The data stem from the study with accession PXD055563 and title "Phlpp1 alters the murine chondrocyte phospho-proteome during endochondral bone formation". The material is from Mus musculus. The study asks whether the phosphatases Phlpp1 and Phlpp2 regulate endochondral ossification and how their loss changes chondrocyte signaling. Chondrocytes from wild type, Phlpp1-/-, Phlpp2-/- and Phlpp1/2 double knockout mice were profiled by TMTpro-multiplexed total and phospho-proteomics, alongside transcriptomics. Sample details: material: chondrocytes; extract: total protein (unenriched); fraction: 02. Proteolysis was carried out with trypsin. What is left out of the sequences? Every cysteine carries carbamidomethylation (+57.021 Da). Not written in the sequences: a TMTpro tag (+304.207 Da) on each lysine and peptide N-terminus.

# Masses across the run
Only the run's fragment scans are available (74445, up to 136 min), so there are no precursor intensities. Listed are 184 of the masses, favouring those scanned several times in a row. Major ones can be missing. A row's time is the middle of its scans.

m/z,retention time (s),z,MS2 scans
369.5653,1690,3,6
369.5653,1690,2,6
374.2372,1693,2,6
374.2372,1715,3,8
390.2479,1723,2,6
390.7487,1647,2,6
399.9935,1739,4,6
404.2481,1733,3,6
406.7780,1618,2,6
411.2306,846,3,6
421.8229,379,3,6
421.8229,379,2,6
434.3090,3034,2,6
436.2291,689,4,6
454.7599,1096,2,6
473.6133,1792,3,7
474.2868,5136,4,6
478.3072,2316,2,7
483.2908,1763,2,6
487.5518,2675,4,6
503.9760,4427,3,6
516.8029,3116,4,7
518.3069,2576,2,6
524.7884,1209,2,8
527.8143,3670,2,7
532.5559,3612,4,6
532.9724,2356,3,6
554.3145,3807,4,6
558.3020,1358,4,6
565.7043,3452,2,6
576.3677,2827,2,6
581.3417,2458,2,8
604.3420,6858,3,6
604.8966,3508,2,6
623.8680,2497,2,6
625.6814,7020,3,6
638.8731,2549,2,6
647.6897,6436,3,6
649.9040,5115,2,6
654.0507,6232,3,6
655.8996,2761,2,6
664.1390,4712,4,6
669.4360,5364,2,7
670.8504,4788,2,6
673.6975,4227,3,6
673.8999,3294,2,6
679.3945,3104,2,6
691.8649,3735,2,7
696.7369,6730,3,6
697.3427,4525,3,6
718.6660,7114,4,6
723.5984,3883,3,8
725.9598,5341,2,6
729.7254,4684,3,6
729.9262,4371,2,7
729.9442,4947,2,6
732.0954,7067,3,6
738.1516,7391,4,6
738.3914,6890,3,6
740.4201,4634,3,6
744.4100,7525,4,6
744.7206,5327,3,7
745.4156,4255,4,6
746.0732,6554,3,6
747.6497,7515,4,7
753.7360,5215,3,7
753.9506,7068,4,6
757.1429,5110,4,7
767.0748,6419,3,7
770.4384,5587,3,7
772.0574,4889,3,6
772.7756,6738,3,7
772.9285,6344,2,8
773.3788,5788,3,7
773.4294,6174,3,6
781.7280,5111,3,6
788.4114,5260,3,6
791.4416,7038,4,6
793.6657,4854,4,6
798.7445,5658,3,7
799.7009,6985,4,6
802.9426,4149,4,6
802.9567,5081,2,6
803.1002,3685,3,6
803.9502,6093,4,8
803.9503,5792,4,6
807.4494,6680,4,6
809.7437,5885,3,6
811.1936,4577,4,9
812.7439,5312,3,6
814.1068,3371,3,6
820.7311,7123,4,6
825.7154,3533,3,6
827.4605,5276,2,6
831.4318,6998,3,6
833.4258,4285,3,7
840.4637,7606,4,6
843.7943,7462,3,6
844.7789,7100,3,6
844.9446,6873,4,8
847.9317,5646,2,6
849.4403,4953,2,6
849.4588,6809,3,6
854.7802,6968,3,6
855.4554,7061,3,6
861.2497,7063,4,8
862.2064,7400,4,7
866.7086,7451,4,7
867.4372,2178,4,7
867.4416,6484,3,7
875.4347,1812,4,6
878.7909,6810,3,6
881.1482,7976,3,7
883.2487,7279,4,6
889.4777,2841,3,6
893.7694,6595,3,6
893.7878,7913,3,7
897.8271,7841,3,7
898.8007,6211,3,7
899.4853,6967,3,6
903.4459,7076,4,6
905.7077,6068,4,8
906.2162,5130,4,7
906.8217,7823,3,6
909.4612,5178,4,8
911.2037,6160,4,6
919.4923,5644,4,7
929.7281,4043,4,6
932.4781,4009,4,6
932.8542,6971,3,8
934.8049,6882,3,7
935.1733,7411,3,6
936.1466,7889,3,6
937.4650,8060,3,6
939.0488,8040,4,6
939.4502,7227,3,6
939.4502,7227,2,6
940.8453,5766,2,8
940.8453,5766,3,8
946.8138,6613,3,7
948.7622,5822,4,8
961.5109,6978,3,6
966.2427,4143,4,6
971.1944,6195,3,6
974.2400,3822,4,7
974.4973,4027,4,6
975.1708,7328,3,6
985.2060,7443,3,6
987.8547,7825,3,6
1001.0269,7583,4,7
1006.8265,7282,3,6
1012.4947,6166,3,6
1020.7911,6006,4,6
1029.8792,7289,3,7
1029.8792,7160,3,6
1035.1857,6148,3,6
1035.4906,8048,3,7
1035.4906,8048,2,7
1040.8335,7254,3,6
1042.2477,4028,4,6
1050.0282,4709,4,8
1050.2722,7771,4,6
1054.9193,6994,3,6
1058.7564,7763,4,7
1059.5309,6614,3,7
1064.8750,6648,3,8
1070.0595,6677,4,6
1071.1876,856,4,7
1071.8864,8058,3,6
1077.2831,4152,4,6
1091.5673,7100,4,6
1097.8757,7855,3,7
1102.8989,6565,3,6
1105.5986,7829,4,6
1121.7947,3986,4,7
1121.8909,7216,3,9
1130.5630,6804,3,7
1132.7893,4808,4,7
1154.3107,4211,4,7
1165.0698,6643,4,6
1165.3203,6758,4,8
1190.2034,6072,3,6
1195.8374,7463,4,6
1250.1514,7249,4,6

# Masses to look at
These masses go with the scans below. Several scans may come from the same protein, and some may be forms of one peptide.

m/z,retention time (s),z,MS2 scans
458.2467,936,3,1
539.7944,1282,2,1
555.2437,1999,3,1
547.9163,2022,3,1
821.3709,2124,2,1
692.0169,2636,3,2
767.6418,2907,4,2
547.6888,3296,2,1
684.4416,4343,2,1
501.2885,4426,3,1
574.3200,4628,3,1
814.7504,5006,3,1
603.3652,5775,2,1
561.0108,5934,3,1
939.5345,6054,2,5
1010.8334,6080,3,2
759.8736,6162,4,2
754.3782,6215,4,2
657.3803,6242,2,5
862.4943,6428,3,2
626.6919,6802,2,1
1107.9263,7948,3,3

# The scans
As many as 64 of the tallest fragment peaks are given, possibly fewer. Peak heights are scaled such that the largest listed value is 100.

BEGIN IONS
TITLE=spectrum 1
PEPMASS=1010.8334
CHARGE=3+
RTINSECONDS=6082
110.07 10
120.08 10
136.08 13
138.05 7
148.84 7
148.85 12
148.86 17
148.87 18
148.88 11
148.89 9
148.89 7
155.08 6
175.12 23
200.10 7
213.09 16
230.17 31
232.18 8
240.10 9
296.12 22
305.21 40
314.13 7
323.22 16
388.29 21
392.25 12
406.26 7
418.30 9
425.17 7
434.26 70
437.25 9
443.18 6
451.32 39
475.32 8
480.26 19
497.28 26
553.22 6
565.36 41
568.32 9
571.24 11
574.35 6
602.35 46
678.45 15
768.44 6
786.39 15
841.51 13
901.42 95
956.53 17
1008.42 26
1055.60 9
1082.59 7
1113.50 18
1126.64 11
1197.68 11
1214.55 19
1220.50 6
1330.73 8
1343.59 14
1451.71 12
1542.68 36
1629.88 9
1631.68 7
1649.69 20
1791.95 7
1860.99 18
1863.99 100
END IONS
Peak identities: 451.32 y1 | 565.36 y2 | 678.45 y3 | 841.51 y4 | 956.53 y5 | 1055.60 y6 | 1126.64 y7 | 1197.68 y8 | 434.26 b1 | 1008.42 b6 | 1220.50 b8 | 1649.69 b12 | 1631.68 b12-H2O | 406.26 a1 | 296.12 int PDT-H2O | 314.13 int PDT | 443.18 int PDTE | 571.24 int PDTEQ | 136.08 imm(Y) | 305.21 tag ion
What it could be:
- EP[Oxidation]ACDDPDTEQAALAAVDYINK - 15%
- EPACDDP[Oxidation]DTEQAALAAVDYINK - 10%

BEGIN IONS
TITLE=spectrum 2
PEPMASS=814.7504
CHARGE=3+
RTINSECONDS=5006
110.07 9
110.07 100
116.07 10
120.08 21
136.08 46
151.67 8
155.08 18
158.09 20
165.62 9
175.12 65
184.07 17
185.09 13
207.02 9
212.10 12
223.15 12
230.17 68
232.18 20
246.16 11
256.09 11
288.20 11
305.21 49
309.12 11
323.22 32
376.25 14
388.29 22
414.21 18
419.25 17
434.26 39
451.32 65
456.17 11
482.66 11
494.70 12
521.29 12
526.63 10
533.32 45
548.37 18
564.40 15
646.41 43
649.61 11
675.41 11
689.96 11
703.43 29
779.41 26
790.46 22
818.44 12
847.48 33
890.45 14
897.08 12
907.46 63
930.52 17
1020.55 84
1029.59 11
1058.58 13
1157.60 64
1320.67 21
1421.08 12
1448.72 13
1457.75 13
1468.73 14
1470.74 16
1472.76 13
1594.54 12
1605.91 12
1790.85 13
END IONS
Peak identities: 175.12 y1 | 288.20 y2 | 779.41 y6 | 907.46 y7 | 1020.55 y8 | 1157.60 y9 | 1320.67 y10 | 1448.72 y11 | 434.26 b1 | 533.32 b2 | 646.41 b3 | 703.43 b4 | 790.46 b5 | 847.48 b6 | 158.09 y1-NH3 | 930.52 b7-CH4SO | 1058.58 b8-CH4SO | 414.21 int YHL | 110.07 imm(H) | 120.08 imm(F) | 136.08 imm(Y) | 305.21 tag ion
What it could be:
- EVLGSGM[Oxidation]QYHLQTNEFLR - 99%

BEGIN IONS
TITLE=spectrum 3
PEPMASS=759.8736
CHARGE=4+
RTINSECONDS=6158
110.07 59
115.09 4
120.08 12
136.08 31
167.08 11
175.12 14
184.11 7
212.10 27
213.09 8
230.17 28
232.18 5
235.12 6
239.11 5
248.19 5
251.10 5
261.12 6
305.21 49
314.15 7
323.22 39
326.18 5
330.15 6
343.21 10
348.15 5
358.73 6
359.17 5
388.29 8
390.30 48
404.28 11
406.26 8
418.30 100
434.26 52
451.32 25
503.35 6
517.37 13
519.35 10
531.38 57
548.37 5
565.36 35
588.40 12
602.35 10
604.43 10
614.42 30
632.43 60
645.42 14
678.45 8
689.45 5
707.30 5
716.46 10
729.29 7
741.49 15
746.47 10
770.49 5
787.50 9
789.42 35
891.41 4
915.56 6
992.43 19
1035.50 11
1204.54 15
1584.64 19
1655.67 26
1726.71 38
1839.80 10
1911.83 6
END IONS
Peak identities: 451.32 y1 | 565.36 y2 | 678.45 y3 | 434.26 b1 | 602.35 b3 | 992.43 b6 | 1584.64 b11 | 1655.67 b12 | 1726.71 b13 | 1839.80 b14 | 406.26 a1 | 136.08 imm(Y) | 305.21 tag ion
What it could be:
- EPACDDPDTEQAALAAVDYINK + a sodium ion in place of a proton (+21.982 Da) (site open) - 40%

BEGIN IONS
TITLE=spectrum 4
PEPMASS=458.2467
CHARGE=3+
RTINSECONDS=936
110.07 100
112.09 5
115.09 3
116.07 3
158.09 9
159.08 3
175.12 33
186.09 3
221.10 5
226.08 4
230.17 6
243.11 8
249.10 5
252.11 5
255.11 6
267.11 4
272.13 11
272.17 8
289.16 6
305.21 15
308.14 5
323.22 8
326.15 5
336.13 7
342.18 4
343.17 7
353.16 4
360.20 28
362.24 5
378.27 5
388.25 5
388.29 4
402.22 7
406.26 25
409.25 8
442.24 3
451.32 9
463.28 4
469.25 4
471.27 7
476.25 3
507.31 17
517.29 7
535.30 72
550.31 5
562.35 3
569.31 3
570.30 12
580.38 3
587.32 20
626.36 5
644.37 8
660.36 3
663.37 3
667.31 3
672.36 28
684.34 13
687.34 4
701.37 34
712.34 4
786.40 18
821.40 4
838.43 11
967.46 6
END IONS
Peak identities: 175.12 y1 | 289.16 y2 | 360.20 y3 | 587.32 y5 | 701.37 y6 | 838.43 y7 | 967.46 y8 | 406.26 b1 | 535.30 b2 | 672.36 b3 | 786.40 b4 | 158.09 y1-NH3 | 272.13 y2-NH3 | 343.17 y3-NH3 | 442.24 y4-NH3 | 570.30 y5-NH3 | 684.34 y6-NH3 | 821.40 y7-NH3 | 517.29 b2-H2O | 378.27 a1 | 507.31 a2 | 644.37 a3 | 186.09 int AN | 243.11 int NQ | 249.10 int EH-H2O | 252.11 int HN | 267.11 int EH | 342.18 int NQV | 110.07 imm(H) | 112.09 imm(R-NH3) | 305.21 tag ion
What it could be:
- TEHNQVANR - 99%

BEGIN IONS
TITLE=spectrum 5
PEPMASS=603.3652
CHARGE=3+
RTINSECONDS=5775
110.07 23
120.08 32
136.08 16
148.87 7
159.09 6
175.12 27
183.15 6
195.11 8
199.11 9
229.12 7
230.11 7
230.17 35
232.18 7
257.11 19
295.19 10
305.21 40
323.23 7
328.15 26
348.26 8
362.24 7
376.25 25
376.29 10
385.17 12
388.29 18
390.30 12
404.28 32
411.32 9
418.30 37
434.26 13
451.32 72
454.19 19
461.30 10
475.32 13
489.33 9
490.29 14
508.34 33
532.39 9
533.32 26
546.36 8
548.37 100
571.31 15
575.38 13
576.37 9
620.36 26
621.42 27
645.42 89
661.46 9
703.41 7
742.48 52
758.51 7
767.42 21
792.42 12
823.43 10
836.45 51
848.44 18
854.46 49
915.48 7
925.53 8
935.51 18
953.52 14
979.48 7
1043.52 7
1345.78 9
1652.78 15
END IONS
Peak identities: 451.32 y1 | 548.37 y2 | 645.42 y3 | 742.48 y4 | 404.28 b1 | 533.32 b2 | 620.36 b3 | 767.42 b4 | 854.46 b5 | 953.52 b6 | 836.45 b5-H2O | 935.51 b6-H2O | 376.29 a1 | 925.53 a6 | 195.11 int PP | 120.08 imm(F) | 305.21 tag ion
What it could be:
- VESFSVIPPPK - 99%

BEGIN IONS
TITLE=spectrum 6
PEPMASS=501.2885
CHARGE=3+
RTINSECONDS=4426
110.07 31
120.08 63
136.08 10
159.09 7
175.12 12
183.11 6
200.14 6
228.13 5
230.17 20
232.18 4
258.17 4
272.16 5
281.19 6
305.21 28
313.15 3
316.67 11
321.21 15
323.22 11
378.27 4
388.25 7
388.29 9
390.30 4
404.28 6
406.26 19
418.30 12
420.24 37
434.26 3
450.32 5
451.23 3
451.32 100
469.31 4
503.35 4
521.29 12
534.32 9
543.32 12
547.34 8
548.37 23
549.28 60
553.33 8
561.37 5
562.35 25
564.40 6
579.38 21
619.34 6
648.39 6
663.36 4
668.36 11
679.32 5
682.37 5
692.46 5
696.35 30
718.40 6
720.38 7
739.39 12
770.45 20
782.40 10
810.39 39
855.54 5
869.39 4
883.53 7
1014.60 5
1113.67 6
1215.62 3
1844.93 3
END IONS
Peak identities: 451.32 y1 | 579.38 y2 | 692.46 y3 | 420.24 b1 | 549.28 b2 | 696.35 b3 | 810.39 b4 | 561.37 y2-H2O | 562.35 y2-NH3 | 521.29 a2 | 668.36 a3 | 782.40 a4 | 200.14 int NL-CO | 228.13 int NL | 120.08 imm(F) | 305.21 tag ion
What it could be:
- DEFNLQK - 99%

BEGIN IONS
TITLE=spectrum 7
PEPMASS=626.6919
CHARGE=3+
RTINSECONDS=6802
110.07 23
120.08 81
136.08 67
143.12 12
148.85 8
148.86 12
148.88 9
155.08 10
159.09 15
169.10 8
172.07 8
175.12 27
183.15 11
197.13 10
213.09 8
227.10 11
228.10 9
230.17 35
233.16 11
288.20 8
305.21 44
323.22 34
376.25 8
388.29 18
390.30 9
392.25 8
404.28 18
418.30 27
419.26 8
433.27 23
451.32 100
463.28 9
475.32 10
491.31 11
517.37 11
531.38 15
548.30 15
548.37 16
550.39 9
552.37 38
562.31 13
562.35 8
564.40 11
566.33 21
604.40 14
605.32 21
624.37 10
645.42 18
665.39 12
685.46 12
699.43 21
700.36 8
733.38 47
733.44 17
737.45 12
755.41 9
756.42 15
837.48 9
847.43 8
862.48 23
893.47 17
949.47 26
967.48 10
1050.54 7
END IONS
Peak identities: 451.32 y1 | 552.37 y2 | 699.43 y3 | 433.27 b1 | 548.30 b2 | 605.32 b3 | 733.38 b4 | 967.48 b6 | 949.47 b6-H2O | 120.08 imm(F) | 305.21 tag ion
What it could be:
- QDGQFSVLFTK - 99%

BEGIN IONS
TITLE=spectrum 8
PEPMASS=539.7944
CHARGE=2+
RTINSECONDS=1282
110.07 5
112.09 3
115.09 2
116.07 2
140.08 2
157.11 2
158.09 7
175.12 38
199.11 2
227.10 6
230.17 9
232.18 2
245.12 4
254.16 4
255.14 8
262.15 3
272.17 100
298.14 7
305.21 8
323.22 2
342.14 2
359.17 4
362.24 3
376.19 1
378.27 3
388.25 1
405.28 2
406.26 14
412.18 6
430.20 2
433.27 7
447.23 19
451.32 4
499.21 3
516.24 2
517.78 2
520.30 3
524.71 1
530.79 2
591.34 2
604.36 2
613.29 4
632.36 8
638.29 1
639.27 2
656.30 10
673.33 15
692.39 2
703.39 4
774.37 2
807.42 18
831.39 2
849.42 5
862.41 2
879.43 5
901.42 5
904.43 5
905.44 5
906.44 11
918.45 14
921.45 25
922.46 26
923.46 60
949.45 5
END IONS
Peak identities: 175.12 y1 | 262.15 y2 | 376.19 y3 | 447.23 y4 | 673.33 y6 | 406.26 b1 | 632.36 b3 | 703.39 b4 | 157.11 y1-H2O | 158.09 y1-NH3 | 245.12 y2-NH3 | 359.17 y3-NH3 | 430.20 y4-NH3 | 656.30 y6-NH3 | 378.27 a1 | 604.36 a3 | 530.79 prec-H2O(2+) | 298.14 int PEA | 412.18 int PEAN | 499.21 int PEANS | 112.09 imm(R-NH3) | 305.21 tag ion
What it could be:
- TPEANSR - 80%

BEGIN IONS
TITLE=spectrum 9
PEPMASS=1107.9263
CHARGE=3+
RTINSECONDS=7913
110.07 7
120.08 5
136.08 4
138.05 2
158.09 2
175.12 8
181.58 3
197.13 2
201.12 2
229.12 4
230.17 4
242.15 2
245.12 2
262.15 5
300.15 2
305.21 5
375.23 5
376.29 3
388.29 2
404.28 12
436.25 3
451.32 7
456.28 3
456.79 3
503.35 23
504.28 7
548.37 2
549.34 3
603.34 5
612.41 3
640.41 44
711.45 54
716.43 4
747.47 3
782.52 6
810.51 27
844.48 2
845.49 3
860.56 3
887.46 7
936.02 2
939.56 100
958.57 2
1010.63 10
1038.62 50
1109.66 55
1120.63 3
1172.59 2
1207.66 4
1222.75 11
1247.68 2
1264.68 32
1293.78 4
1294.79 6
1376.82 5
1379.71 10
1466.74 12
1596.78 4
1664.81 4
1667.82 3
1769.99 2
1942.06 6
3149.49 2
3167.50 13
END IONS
Peak identities: 175.12 y1 | 262.15 y2 | 375.23 y3 | 504.28 y4 | 603.34 y5 | 716.43 y6 | 844.48 y7 | 1120.63 y9 | 1207.66 y10 | 1264.68 y11 | 1379.71 y12 | 1466.74 y13 | 404.28 b1 | 503.35 b2 | 640.41 b3 | 711.45 b4 | 810.51 b5 | 939.56 b6 | 1038.62 b7 | 1109.66 b8 | 1222.75 b9 | 1293.78 b10 | 158.09 y1-NH3 | 245.12 y2-NH3 | 1376.82 b11-H2O | 376.29 a1 | 612.41 a3 | 782.52 a5 | 1010.63 a7 | 201.12 int IS | 229.12 int VE | 242.15 int LQ | 300.15 int AVE | 110.07 imm(H) | 120.08 imm(F) | 136.08 imm(Y) | 305.21 tag ion | 1294.79 b10+i
What it could be:
- VVHAVEVALATFNAESN[Deamidated]GSYLQLVEISR - 90%

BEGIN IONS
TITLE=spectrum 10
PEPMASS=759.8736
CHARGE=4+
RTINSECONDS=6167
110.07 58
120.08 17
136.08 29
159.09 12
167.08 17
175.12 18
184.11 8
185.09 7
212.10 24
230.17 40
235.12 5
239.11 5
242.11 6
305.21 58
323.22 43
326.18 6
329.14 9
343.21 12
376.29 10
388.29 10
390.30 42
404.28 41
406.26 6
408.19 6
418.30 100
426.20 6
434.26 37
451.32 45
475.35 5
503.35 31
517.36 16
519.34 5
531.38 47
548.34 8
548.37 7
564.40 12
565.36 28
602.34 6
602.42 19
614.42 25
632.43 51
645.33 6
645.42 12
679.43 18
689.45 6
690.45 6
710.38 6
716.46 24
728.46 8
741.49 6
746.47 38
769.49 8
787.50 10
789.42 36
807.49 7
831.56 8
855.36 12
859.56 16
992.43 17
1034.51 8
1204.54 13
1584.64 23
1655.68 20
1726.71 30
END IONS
Peak identities: 451.32 y1 | 565.36 y2 | 434.26 b1 | 602.34 b3 | 992.43 b6 | 1584.64 b11 | 1655.68 b12 | 1726.71 b13 | 548.34 y2-NH3 | 406.26 a1 | 136.08 imm(Y) | 305.21 tag ion
What it could be:
- EPACDDPDTEQAALAAVDYINK plus a sodium ion in place of a proton (+21.982 Da), site not determined - 40%

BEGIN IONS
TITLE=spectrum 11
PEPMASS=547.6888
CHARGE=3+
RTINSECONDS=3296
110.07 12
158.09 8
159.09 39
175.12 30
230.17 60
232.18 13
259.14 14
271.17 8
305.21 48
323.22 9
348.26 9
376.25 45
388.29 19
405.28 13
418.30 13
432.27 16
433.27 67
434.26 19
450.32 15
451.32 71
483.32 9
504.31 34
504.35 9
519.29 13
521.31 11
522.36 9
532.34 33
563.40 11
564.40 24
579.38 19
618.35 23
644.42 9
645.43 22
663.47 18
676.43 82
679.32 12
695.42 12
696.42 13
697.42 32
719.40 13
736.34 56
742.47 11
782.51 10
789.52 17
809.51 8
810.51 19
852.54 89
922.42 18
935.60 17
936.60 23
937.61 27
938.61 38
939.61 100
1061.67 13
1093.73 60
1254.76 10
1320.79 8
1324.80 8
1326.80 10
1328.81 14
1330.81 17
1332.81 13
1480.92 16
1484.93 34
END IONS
Peak identities: 451.32 y1 | 522.36 y2 | 579.38 y3 | 676.43 y4 | 789.52 y5 | 852.54 b2 | 483.32 b3(2+) | 504.35 y2-H2O | 305.21 tag ion
What it could be:
- KDIPGAK - 99%

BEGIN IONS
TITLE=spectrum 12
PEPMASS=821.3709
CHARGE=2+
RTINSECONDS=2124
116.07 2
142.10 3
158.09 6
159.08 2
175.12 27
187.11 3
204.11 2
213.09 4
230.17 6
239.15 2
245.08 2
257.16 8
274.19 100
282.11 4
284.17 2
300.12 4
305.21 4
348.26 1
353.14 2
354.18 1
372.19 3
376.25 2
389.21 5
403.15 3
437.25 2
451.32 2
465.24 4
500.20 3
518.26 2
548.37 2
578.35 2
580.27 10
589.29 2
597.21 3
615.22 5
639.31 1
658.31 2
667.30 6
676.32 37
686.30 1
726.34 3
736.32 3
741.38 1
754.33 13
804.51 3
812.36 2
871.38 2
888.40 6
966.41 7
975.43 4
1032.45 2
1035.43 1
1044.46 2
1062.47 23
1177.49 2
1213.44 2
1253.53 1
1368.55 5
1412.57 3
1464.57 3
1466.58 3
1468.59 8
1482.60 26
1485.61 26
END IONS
Peak identities: 175.12 y1 | 274.19 y2 | 389.21 y3 | 518.26 y4 | 589.29 y5 | 676.32 y6 | 888.40 y8 | 975.43 y9 | 1062.47 y10 | 1177.49 y11 | 465.24 b1 | 580.27 b2 | 667.30 b3 | 754.33 b4 | 966.41 b6 | 1253.53 b9 | 1368.55 b10 | 158.09 y1-NH3 | 257.16 y2-NH3 | 372.19 y3-NH3 | 658.31 y6-H2O | 871.38 y8-NH3 | 1044.46 y10-H2O | 736.32 b4-H2O | 1035.43 b7-H2O | 437.25 a1 | 639.31 a3 | 726.34 a4 | 812.36 prec-H2O(2+) | 159.08 int SA | 213.09 int PD | 245.08 int ED | 282.11 int SPD-H2O | 300.12 int SPD | 403.15 int DSAE | 500.20 int PDSAE | 615.22 int PDSAED | 305.21 tag ion
What it could be:
- CDSSPDSAEDVR - 99%

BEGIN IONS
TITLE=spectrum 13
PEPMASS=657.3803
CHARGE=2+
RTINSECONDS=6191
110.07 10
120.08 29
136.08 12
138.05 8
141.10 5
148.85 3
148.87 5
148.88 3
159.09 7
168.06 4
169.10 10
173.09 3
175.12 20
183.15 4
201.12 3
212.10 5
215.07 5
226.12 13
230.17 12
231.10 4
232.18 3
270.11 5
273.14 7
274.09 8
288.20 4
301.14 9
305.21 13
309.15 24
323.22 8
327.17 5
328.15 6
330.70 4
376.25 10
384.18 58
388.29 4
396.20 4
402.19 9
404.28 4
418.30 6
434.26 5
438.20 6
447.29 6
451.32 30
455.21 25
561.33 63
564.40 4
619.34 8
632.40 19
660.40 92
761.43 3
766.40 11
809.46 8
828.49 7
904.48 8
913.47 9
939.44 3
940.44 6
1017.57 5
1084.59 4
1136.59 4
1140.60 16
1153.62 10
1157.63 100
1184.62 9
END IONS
Peak identities: 175.12 y1 | 288.20 y2 | 809.46 y6 | 376.25 b1 | 619.34 b3 | 766.40 b4 | 913.47 b5 | 120.08 imm(F) | 305.21 tag ion
What it could be:
- AENFFILR - 90%

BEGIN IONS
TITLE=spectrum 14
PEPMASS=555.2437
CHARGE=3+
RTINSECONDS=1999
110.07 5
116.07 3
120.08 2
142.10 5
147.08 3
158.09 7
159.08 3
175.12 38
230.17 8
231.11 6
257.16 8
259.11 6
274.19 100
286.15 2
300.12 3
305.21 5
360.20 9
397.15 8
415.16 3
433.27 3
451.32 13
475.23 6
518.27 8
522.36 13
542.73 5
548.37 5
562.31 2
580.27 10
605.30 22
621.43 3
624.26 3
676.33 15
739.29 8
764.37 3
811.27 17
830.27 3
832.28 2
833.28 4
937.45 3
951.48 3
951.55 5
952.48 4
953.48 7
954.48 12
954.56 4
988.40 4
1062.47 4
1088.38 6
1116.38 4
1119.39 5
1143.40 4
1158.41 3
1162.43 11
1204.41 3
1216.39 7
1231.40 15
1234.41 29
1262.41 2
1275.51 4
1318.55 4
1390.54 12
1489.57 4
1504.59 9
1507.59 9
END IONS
Peak identities: 175.12 y1 | 274.19 y2 | 676.33 y6 | 542.73 y10(2+) | 580.27 b2 | 988.40 b6 | 1275.51 b9 | 1390.54 b10 | 158.09 y1-NH3 | 257.16 y2-NH3 | 305.21 tag ion
What it could be:
- CDSSPDSAEDVR with a sodium ion in place of a proton (+21.982 Da) (unlocalised) - 40%

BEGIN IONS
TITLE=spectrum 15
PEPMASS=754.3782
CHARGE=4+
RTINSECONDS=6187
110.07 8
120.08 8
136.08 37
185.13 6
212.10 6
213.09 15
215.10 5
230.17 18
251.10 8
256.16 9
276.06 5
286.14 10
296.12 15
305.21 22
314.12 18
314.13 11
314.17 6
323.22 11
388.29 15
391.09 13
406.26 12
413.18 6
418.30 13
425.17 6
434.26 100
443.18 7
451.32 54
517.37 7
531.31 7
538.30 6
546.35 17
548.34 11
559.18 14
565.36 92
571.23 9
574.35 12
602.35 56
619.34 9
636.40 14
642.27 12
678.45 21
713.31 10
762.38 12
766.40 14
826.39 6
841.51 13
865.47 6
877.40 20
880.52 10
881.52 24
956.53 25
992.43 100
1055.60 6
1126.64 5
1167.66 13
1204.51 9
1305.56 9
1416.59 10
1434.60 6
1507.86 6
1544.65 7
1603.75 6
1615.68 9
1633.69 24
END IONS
Peak identities: 451.32 y1 | 565.36 y2 | 678.45 y3 | 841.51 y4 | 956.53 y5 | 1055.60 y6 | 1126.64 y7 | 434.26 b1 | 531.31 b2 | 602.35 b3 | 762.38 b4 | 877.40 b5 | 992.43 b6 | 1204.51 b8 | 1305.56 b9 | 1434.60 b10 | 1633.69 b12 | 548.34 y2-NH3 | 1416.59 b10-H2O | 1544.65 b11-H2O | 1615.68 b12-H2O | 406.26 a1 | 574.35 a3 | 185.13 int AL | 213.09 int DP | 215.10 int VD | 256.16 int AAL | 276.06 int CD | 286.14 int AVD | 296.12 int PDT-H2O | 314.13 int PDT | 391.09 int CDD | 443.18 int PDTE | 559.18 int PACDD | 571.23 int PDTEQ | 642.27 int PDTEQA | 136.08 imm(Y) | 305.21 tag ion
What it could be:
- EPACDDPDTEQAALAAVDYINK - 99%

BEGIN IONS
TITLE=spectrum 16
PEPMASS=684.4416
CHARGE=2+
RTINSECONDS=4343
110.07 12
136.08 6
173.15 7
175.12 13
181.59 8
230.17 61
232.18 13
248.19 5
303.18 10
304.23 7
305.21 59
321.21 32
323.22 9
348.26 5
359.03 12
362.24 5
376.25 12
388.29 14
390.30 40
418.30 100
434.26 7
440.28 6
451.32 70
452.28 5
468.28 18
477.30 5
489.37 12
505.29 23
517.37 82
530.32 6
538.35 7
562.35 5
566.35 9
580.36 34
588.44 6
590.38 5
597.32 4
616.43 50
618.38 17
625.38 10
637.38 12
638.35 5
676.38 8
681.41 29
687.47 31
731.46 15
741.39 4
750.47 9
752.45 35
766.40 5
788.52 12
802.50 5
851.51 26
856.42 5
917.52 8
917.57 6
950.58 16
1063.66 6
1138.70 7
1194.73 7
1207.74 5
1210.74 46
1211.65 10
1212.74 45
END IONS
Peak identities: 451.32 y1 | 580.36 y2 | 681.41 y3 | 752.45 y4 | 851.51 y5 | 950.58 y6 | 418.30 b1 | 517.37 b2 | 616.43 b3 | 687.47 b4 | 788.52 b5 | 917.57 b6 | 562.35 y2-H2O | 390.30 a1 | 489.37 a2 | 588.44 a3 | 305.21 tag ion
What it could be:
- LVVATEK - 99%
Probably mixed in: AEIIADK, 2+, precursor 684.42. Ions: 505.29 b2 | 566.35 y2 | 618.38 b3 | 637.38 y3 | 731.46 b4 | 750.47 y4 | 802.50 b5 | 917.52 b6

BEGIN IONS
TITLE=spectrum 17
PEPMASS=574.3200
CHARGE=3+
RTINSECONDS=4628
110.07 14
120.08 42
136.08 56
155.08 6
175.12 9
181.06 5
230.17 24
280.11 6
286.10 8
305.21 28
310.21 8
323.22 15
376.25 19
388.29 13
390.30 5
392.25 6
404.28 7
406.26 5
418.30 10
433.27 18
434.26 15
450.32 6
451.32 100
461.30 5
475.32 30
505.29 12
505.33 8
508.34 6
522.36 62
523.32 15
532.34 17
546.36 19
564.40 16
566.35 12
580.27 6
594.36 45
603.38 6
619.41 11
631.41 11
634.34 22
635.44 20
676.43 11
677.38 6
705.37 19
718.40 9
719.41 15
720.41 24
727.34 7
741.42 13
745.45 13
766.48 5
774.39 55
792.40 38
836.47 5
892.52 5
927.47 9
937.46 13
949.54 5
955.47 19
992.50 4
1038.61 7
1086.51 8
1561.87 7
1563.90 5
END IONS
Peak identities: 451.32 y1 | 522.36 y2 | 635.44 y3 | 766.48 y4 | 434.26 b1 | 505.29 b2 | 634.34 b3 | 705.37 b4 | 792.40 b5 | 955.47 b6 | 1086.51 b7 | 505.33 y2-NH3 | 774.39 b5-H2O | 937.46 b6-H2O | 406.26 a1 | 677.38 a4 | 927.47 a6 | 136.08 imm(Y) | 305.21 tag ion
What it could be:
- EAEASYMLAK - 99%
Probably mixed in: QVVNFGPGPAK, 3+, precursor 574.68. Ions: 532.34 b2 | 619.41 y3 | 631.41 b3 | 676.43 y4 | 745.45 b4 | 892.52 b5 | 949.54 b6

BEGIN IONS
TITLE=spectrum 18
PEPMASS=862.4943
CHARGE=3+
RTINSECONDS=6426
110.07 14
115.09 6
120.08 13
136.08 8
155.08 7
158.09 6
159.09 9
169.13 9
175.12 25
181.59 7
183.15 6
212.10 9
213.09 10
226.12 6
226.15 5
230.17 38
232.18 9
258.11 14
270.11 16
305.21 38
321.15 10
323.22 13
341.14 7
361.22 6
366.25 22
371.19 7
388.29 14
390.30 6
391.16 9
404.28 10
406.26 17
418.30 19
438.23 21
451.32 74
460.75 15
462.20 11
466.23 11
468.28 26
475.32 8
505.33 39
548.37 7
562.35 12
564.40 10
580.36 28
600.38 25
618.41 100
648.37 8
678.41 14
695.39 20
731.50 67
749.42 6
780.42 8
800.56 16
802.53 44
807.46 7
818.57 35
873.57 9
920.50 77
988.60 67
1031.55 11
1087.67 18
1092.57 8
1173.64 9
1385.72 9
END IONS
Peak identities: 451.32 y1 | 580.36 y2 | 695.39 y3 | 920.50 y5 | 460.75 y5(2+) | 1173.64 y8 | 1385.72 y10 | 406.26 b1 | 505.33 b2 | 618.41 b3 | 731.50 b4 | 802.53 b5 | 873.57 b6 | 988.60 b7 | 1087.67 b8 | 562.35 y2-H2O | 155.08 int GP | 213.09 int PD | 226.12 int PQ | 258.11 int AAD | 270.11 int PDG | 341.14 int PQD | 371.19 int IAAD | 466.23 int PDGPV | 305.21 tag ion
What it could be:
- TVLIAADVLPDGPVPQDEK - 99%

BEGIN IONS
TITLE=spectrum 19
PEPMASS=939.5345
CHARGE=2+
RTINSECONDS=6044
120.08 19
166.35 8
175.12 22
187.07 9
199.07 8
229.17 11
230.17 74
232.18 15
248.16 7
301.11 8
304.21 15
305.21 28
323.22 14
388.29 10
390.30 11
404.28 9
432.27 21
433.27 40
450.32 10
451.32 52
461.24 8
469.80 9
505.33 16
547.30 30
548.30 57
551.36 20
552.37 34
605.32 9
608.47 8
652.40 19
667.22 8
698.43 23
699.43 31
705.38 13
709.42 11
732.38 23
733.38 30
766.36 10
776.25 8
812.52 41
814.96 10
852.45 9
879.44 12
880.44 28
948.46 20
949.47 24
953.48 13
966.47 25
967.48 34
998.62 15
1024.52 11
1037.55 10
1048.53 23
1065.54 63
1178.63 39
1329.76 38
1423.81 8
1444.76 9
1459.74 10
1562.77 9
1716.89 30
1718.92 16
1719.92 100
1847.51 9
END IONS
The same neutral mass as scan 7, in a different charge state, but 13 min earlier. Shared peaks include scan 7's b1, b2, b3, b4, b6, y1, y2 and y3.
Peak identities: 451.32 y1 | 552.37 y2 | 699.43 y3 | 812.52 y4 | 998.62 y6 | 433.27 b1 | 548.30 b2 | 605.32 b3 | 733.38 b4 | 880.44 b5 | 967.48 b6 | 949.47 b6-H2O | 1048.53 b7-H2O | 705.38 a4 | 852.45 a5 | 301.11 int DGQ | 120.08 imm(F) | 305.21 tag ion
What it could be:
- QDGQFSVLFTK - 99%

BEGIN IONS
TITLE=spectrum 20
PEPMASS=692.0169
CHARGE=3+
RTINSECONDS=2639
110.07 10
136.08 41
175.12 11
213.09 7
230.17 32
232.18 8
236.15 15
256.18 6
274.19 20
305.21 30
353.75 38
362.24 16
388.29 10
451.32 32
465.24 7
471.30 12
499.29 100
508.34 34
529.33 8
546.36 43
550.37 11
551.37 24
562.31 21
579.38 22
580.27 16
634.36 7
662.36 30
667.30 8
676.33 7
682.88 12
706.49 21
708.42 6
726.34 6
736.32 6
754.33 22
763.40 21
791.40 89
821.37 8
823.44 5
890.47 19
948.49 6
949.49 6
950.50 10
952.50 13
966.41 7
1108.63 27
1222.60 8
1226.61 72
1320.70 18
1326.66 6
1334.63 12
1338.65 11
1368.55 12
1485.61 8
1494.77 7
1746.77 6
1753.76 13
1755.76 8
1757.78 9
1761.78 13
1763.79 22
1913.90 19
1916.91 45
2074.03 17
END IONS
Relative to scan 12, the neutral mass is about 432.30 Da heavier. The peaks in common include scan 12's b1, b2, b3, b4, b6 and b10. Moved by the same mass: scan 12's y2 to 706.49 (y3 here), y6 to 1108.63 (y7 here), y8 to 1320.70 (y9 here), y10 to 1494.77 (y11 here).
Peak identities: 451.32 y1 | 706.49 y3 | 353.75 y3(2+) | 1108.63 y7 | 1320.70 y9 | 1494.77 y11 | 465.24 b1 | 580.27 b2 | 667.30 b3 | 754.33 b4 | 966.41 b6 | 1368.55 b10 | 736.32 b4-H2O | 726.34 a4 | 2074.03 prec | 305.21 tag ion
What it could be:
- CDSSPDSAEDVRK - 99%

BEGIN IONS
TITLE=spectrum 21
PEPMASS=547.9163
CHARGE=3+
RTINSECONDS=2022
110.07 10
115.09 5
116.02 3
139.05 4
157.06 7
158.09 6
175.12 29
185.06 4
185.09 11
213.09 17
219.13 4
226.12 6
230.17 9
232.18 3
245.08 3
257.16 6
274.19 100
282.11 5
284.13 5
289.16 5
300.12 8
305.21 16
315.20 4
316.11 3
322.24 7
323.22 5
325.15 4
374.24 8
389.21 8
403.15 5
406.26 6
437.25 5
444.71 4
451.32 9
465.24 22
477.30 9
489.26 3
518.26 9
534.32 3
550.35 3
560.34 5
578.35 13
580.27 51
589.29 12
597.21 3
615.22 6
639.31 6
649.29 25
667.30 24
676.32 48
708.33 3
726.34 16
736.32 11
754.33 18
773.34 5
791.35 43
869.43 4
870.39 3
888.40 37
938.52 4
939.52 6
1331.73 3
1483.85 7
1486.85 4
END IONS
The same neutral mass as scan 12, in a different charge state, but 2 min earlier. The peaks in common include scan 12's b4, y1, y2, y3, y4, y5, y6 and y8.
Peak identities: 175.12 y1 | 274.19 y2 | 389.21 y3 | 518.26 y4 | 589.29 y5 | 676.32 y6 | 791.35 y7 | 888.40 y8 | 444.71 y8(2+) | 465.24 b1 | 580.27 b2 | 667.30 b3 | 754.33 b4 | 158.09 y1-NH3 | 257.16 y2-NH3 | 773.34 y7-H2O | 870.39 y8-H2O | 649.29 b3-H2O | 736.32 b4-H2O | 437.25 a1 | 639.31 a3 | 726.34 a4 | 185.09 int SP | 213.09 int PD | 245.08 int ED | 282.11 int SPD-H2O | 300.12 int SPD | 316.11 int AED | 403.15 int DSAE | 615.22 int PDSAED | 305.21 tag ion
What it could be:
- CDSSPDSAEDVR - 99%

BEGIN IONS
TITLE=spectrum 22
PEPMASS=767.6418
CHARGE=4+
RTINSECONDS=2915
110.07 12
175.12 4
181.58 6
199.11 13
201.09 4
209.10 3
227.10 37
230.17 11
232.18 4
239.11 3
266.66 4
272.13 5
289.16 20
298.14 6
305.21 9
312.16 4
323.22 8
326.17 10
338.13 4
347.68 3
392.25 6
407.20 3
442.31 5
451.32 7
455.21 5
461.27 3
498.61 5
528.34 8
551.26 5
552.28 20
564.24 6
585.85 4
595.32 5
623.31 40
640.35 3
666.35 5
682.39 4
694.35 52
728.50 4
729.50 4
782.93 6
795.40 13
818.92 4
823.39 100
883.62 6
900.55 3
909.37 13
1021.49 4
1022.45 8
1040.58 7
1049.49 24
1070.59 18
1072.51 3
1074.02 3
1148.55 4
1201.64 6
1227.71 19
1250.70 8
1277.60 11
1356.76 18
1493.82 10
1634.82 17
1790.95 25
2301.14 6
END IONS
Peak identities: 451.32 y1 | 883.62 y2 | 442.31 y2(2+) | 528.34 y4(2+) | 585.85 y5(2+) | 1227.71 y6 | 1356.76 y7 | 1493.82 y8 | 498.61 y8(3+) | 782.93 y9(2+) | 1790.95 y11 | 392.25 b1 | 552.28 b2 | 623.31 b3 | 694.35 b4 | 823.39 b5 | 1049.49 b7 | 1148.55 b8 | 1277.60 b9 | 595.32 a3 | 666.35 a4 | 795.40 a5 | 1021.49 a7 | 199.11 int EP-CO | 201.09 int AE | 209.10 int AH | 227.10 int EP | 298.14 int AEP | 326.17 int PEV | 455.21 int EPEV | 564.24 int PEAHE | 110.07 imm(H) | 305.21 tag ion
What it could be:
- SCAAEPEVEPEAHEGDGDKK - 99%

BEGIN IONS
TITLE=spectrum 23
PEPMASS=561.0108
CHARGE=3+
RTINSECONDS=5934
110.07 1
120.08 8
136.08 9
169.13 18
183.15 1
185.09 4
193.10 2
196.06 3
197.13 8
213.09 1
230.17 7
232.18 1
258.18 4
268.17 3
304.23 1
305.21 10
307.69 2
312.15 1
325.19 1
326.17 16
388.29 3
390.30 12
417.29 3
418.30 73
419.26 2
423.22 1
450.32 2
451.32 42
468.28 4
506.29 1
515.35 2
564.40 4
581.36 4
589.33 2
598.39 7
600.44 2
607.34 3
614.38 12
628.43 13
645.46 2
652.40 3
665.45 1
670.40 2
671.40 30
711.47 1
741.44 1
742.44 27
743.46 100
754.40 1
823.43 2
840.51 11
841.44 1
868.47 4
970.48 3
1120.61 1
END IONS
Peak identities: 451.32 y1 | 614.38 y2 | 307.69 y2(2+) | 671.40 y3 | 742.44 y4 | 418.30 b1 | 515.35 b2 | 628.43 b3 | 743.46 b4 | 840.51 b5 | 390.30 a1 | 600.44 a3 | 169.13 int PV-CO | 185.09 int DP-CO | 197.13 int PV | 213.09 int DP | 268.17 int PVA | 312.15 int DPV | 325.19 int PVAG | 326.17 int PLD | 423.22 int PLDP | 136.08 imm(Y) | 305.21 tag ion
What it could be:
- IPLDPVAGYK - 99%

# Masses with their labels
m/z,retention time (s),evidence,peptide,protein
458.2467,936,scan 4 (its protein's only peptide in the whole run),TEHNQVANR,Tmpo (rests on one peptide)
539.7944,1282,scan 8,TPEANSR (uncertain),"Kif1b, if the peptide is right"
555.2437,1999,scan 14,"CDSSPDSAEDVR plus a sodium ion in place of a proton (+21.982 Da), site not determined (only a guess)","AHSG of Bos taurus, a contaminant, if the peptide is right"
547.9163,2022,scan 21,CDSSPDSAEDVR,"AHSG of Bos taurus, a contaminant"
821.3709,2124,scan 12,CDSSPDSAEDVR,"AHSG of Bos taurus, a contaminant"
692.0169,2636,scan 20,CDSSPDSAEDVRK,"AHSG of Bos taurus, a contaminant"
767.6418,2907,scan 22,SCAAEPEVEPEAHEGDGDKK,Hdgf
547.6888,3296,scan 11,KDIPGAK,Tmtc3
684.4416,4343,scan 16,LVVATEK,Emc1
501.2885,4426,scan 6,DEFNLQK,Emc1
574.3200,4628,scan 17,EAEASYMLAK,Tmtc3
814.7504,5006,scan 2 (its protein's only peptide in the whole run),EVLGSGM[Oxidation]QYHLQTNEFLR,Ifrd1 (rests on one peptide)
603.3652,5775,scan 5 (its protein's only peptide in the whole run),VESFSVIPPPK,Ankhd1 (rests on one peptide)
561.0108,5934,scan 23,IPLDPVAGYK,"AHSG of Bos taurus, a contaminant"
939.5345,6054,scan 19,QDGQFSVLFTK,"AHSG of Bos taurus, a contaminant"
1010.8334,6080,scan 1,EP[Oxidation]ACDDPDTEQAALAAVDYINK (only a guess),"AHSG of Bos taurus, a contaminant, if the peptide is right"
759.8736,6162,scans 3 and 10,EPACDDPDTEQAALAAVDYINK with a sodium ion in place of a proton (+21.982 Da); the site is not settled (only a guess),"AHSG of Bos taurus, a contaminant, if the peptide is right"
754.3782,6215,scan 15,EPACDDPDTEQAALAAVDYINK,"AHSG of Bos taurus, a contaminant"
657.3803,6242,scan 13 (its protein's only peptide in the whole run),AENFFILR,Arpc4 (rests on one peptide)
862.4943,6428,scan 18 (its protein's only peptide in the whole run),TVLIAADVLPDGPVPQDEK,Ccdc134 (rests on one peptide)
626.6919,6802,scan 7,QDGQFSVLFTK,"AHSG of Bos taurus, a contaminant"
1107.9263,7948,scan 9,VVHAVEVALATFNAESN[Deamidated]GSYLQLVEISR,"AHSG of Bos taurus, a contaminant"

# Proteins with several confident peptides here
- Scans 6 and 16: 2 peptides of ER membrane protein complex subunit 1 (Emc1, Q8C7X2). These scans cover residues 55-61 and 532-538 of its 997 residues.
- Scans 7, 9, 12, 15, 19, 20, 21 and 23: 6 peptides of Alpha-2-HS-glycoprotein (AHSG, P12763, Bos taurus), a common contaminant. These scans cover residues 19-50, 121-144 and 160-187 of its 359 residues. Scans 1, 3, 10 and 14 may belong here too.
- Scans 11 and 17: 2 peptides of Protein O-mannosyl-transferase TMTC3 (Tmtc3, Q8BRH0). These scans cover residues 503-512 and 756-762 of its 920 residues.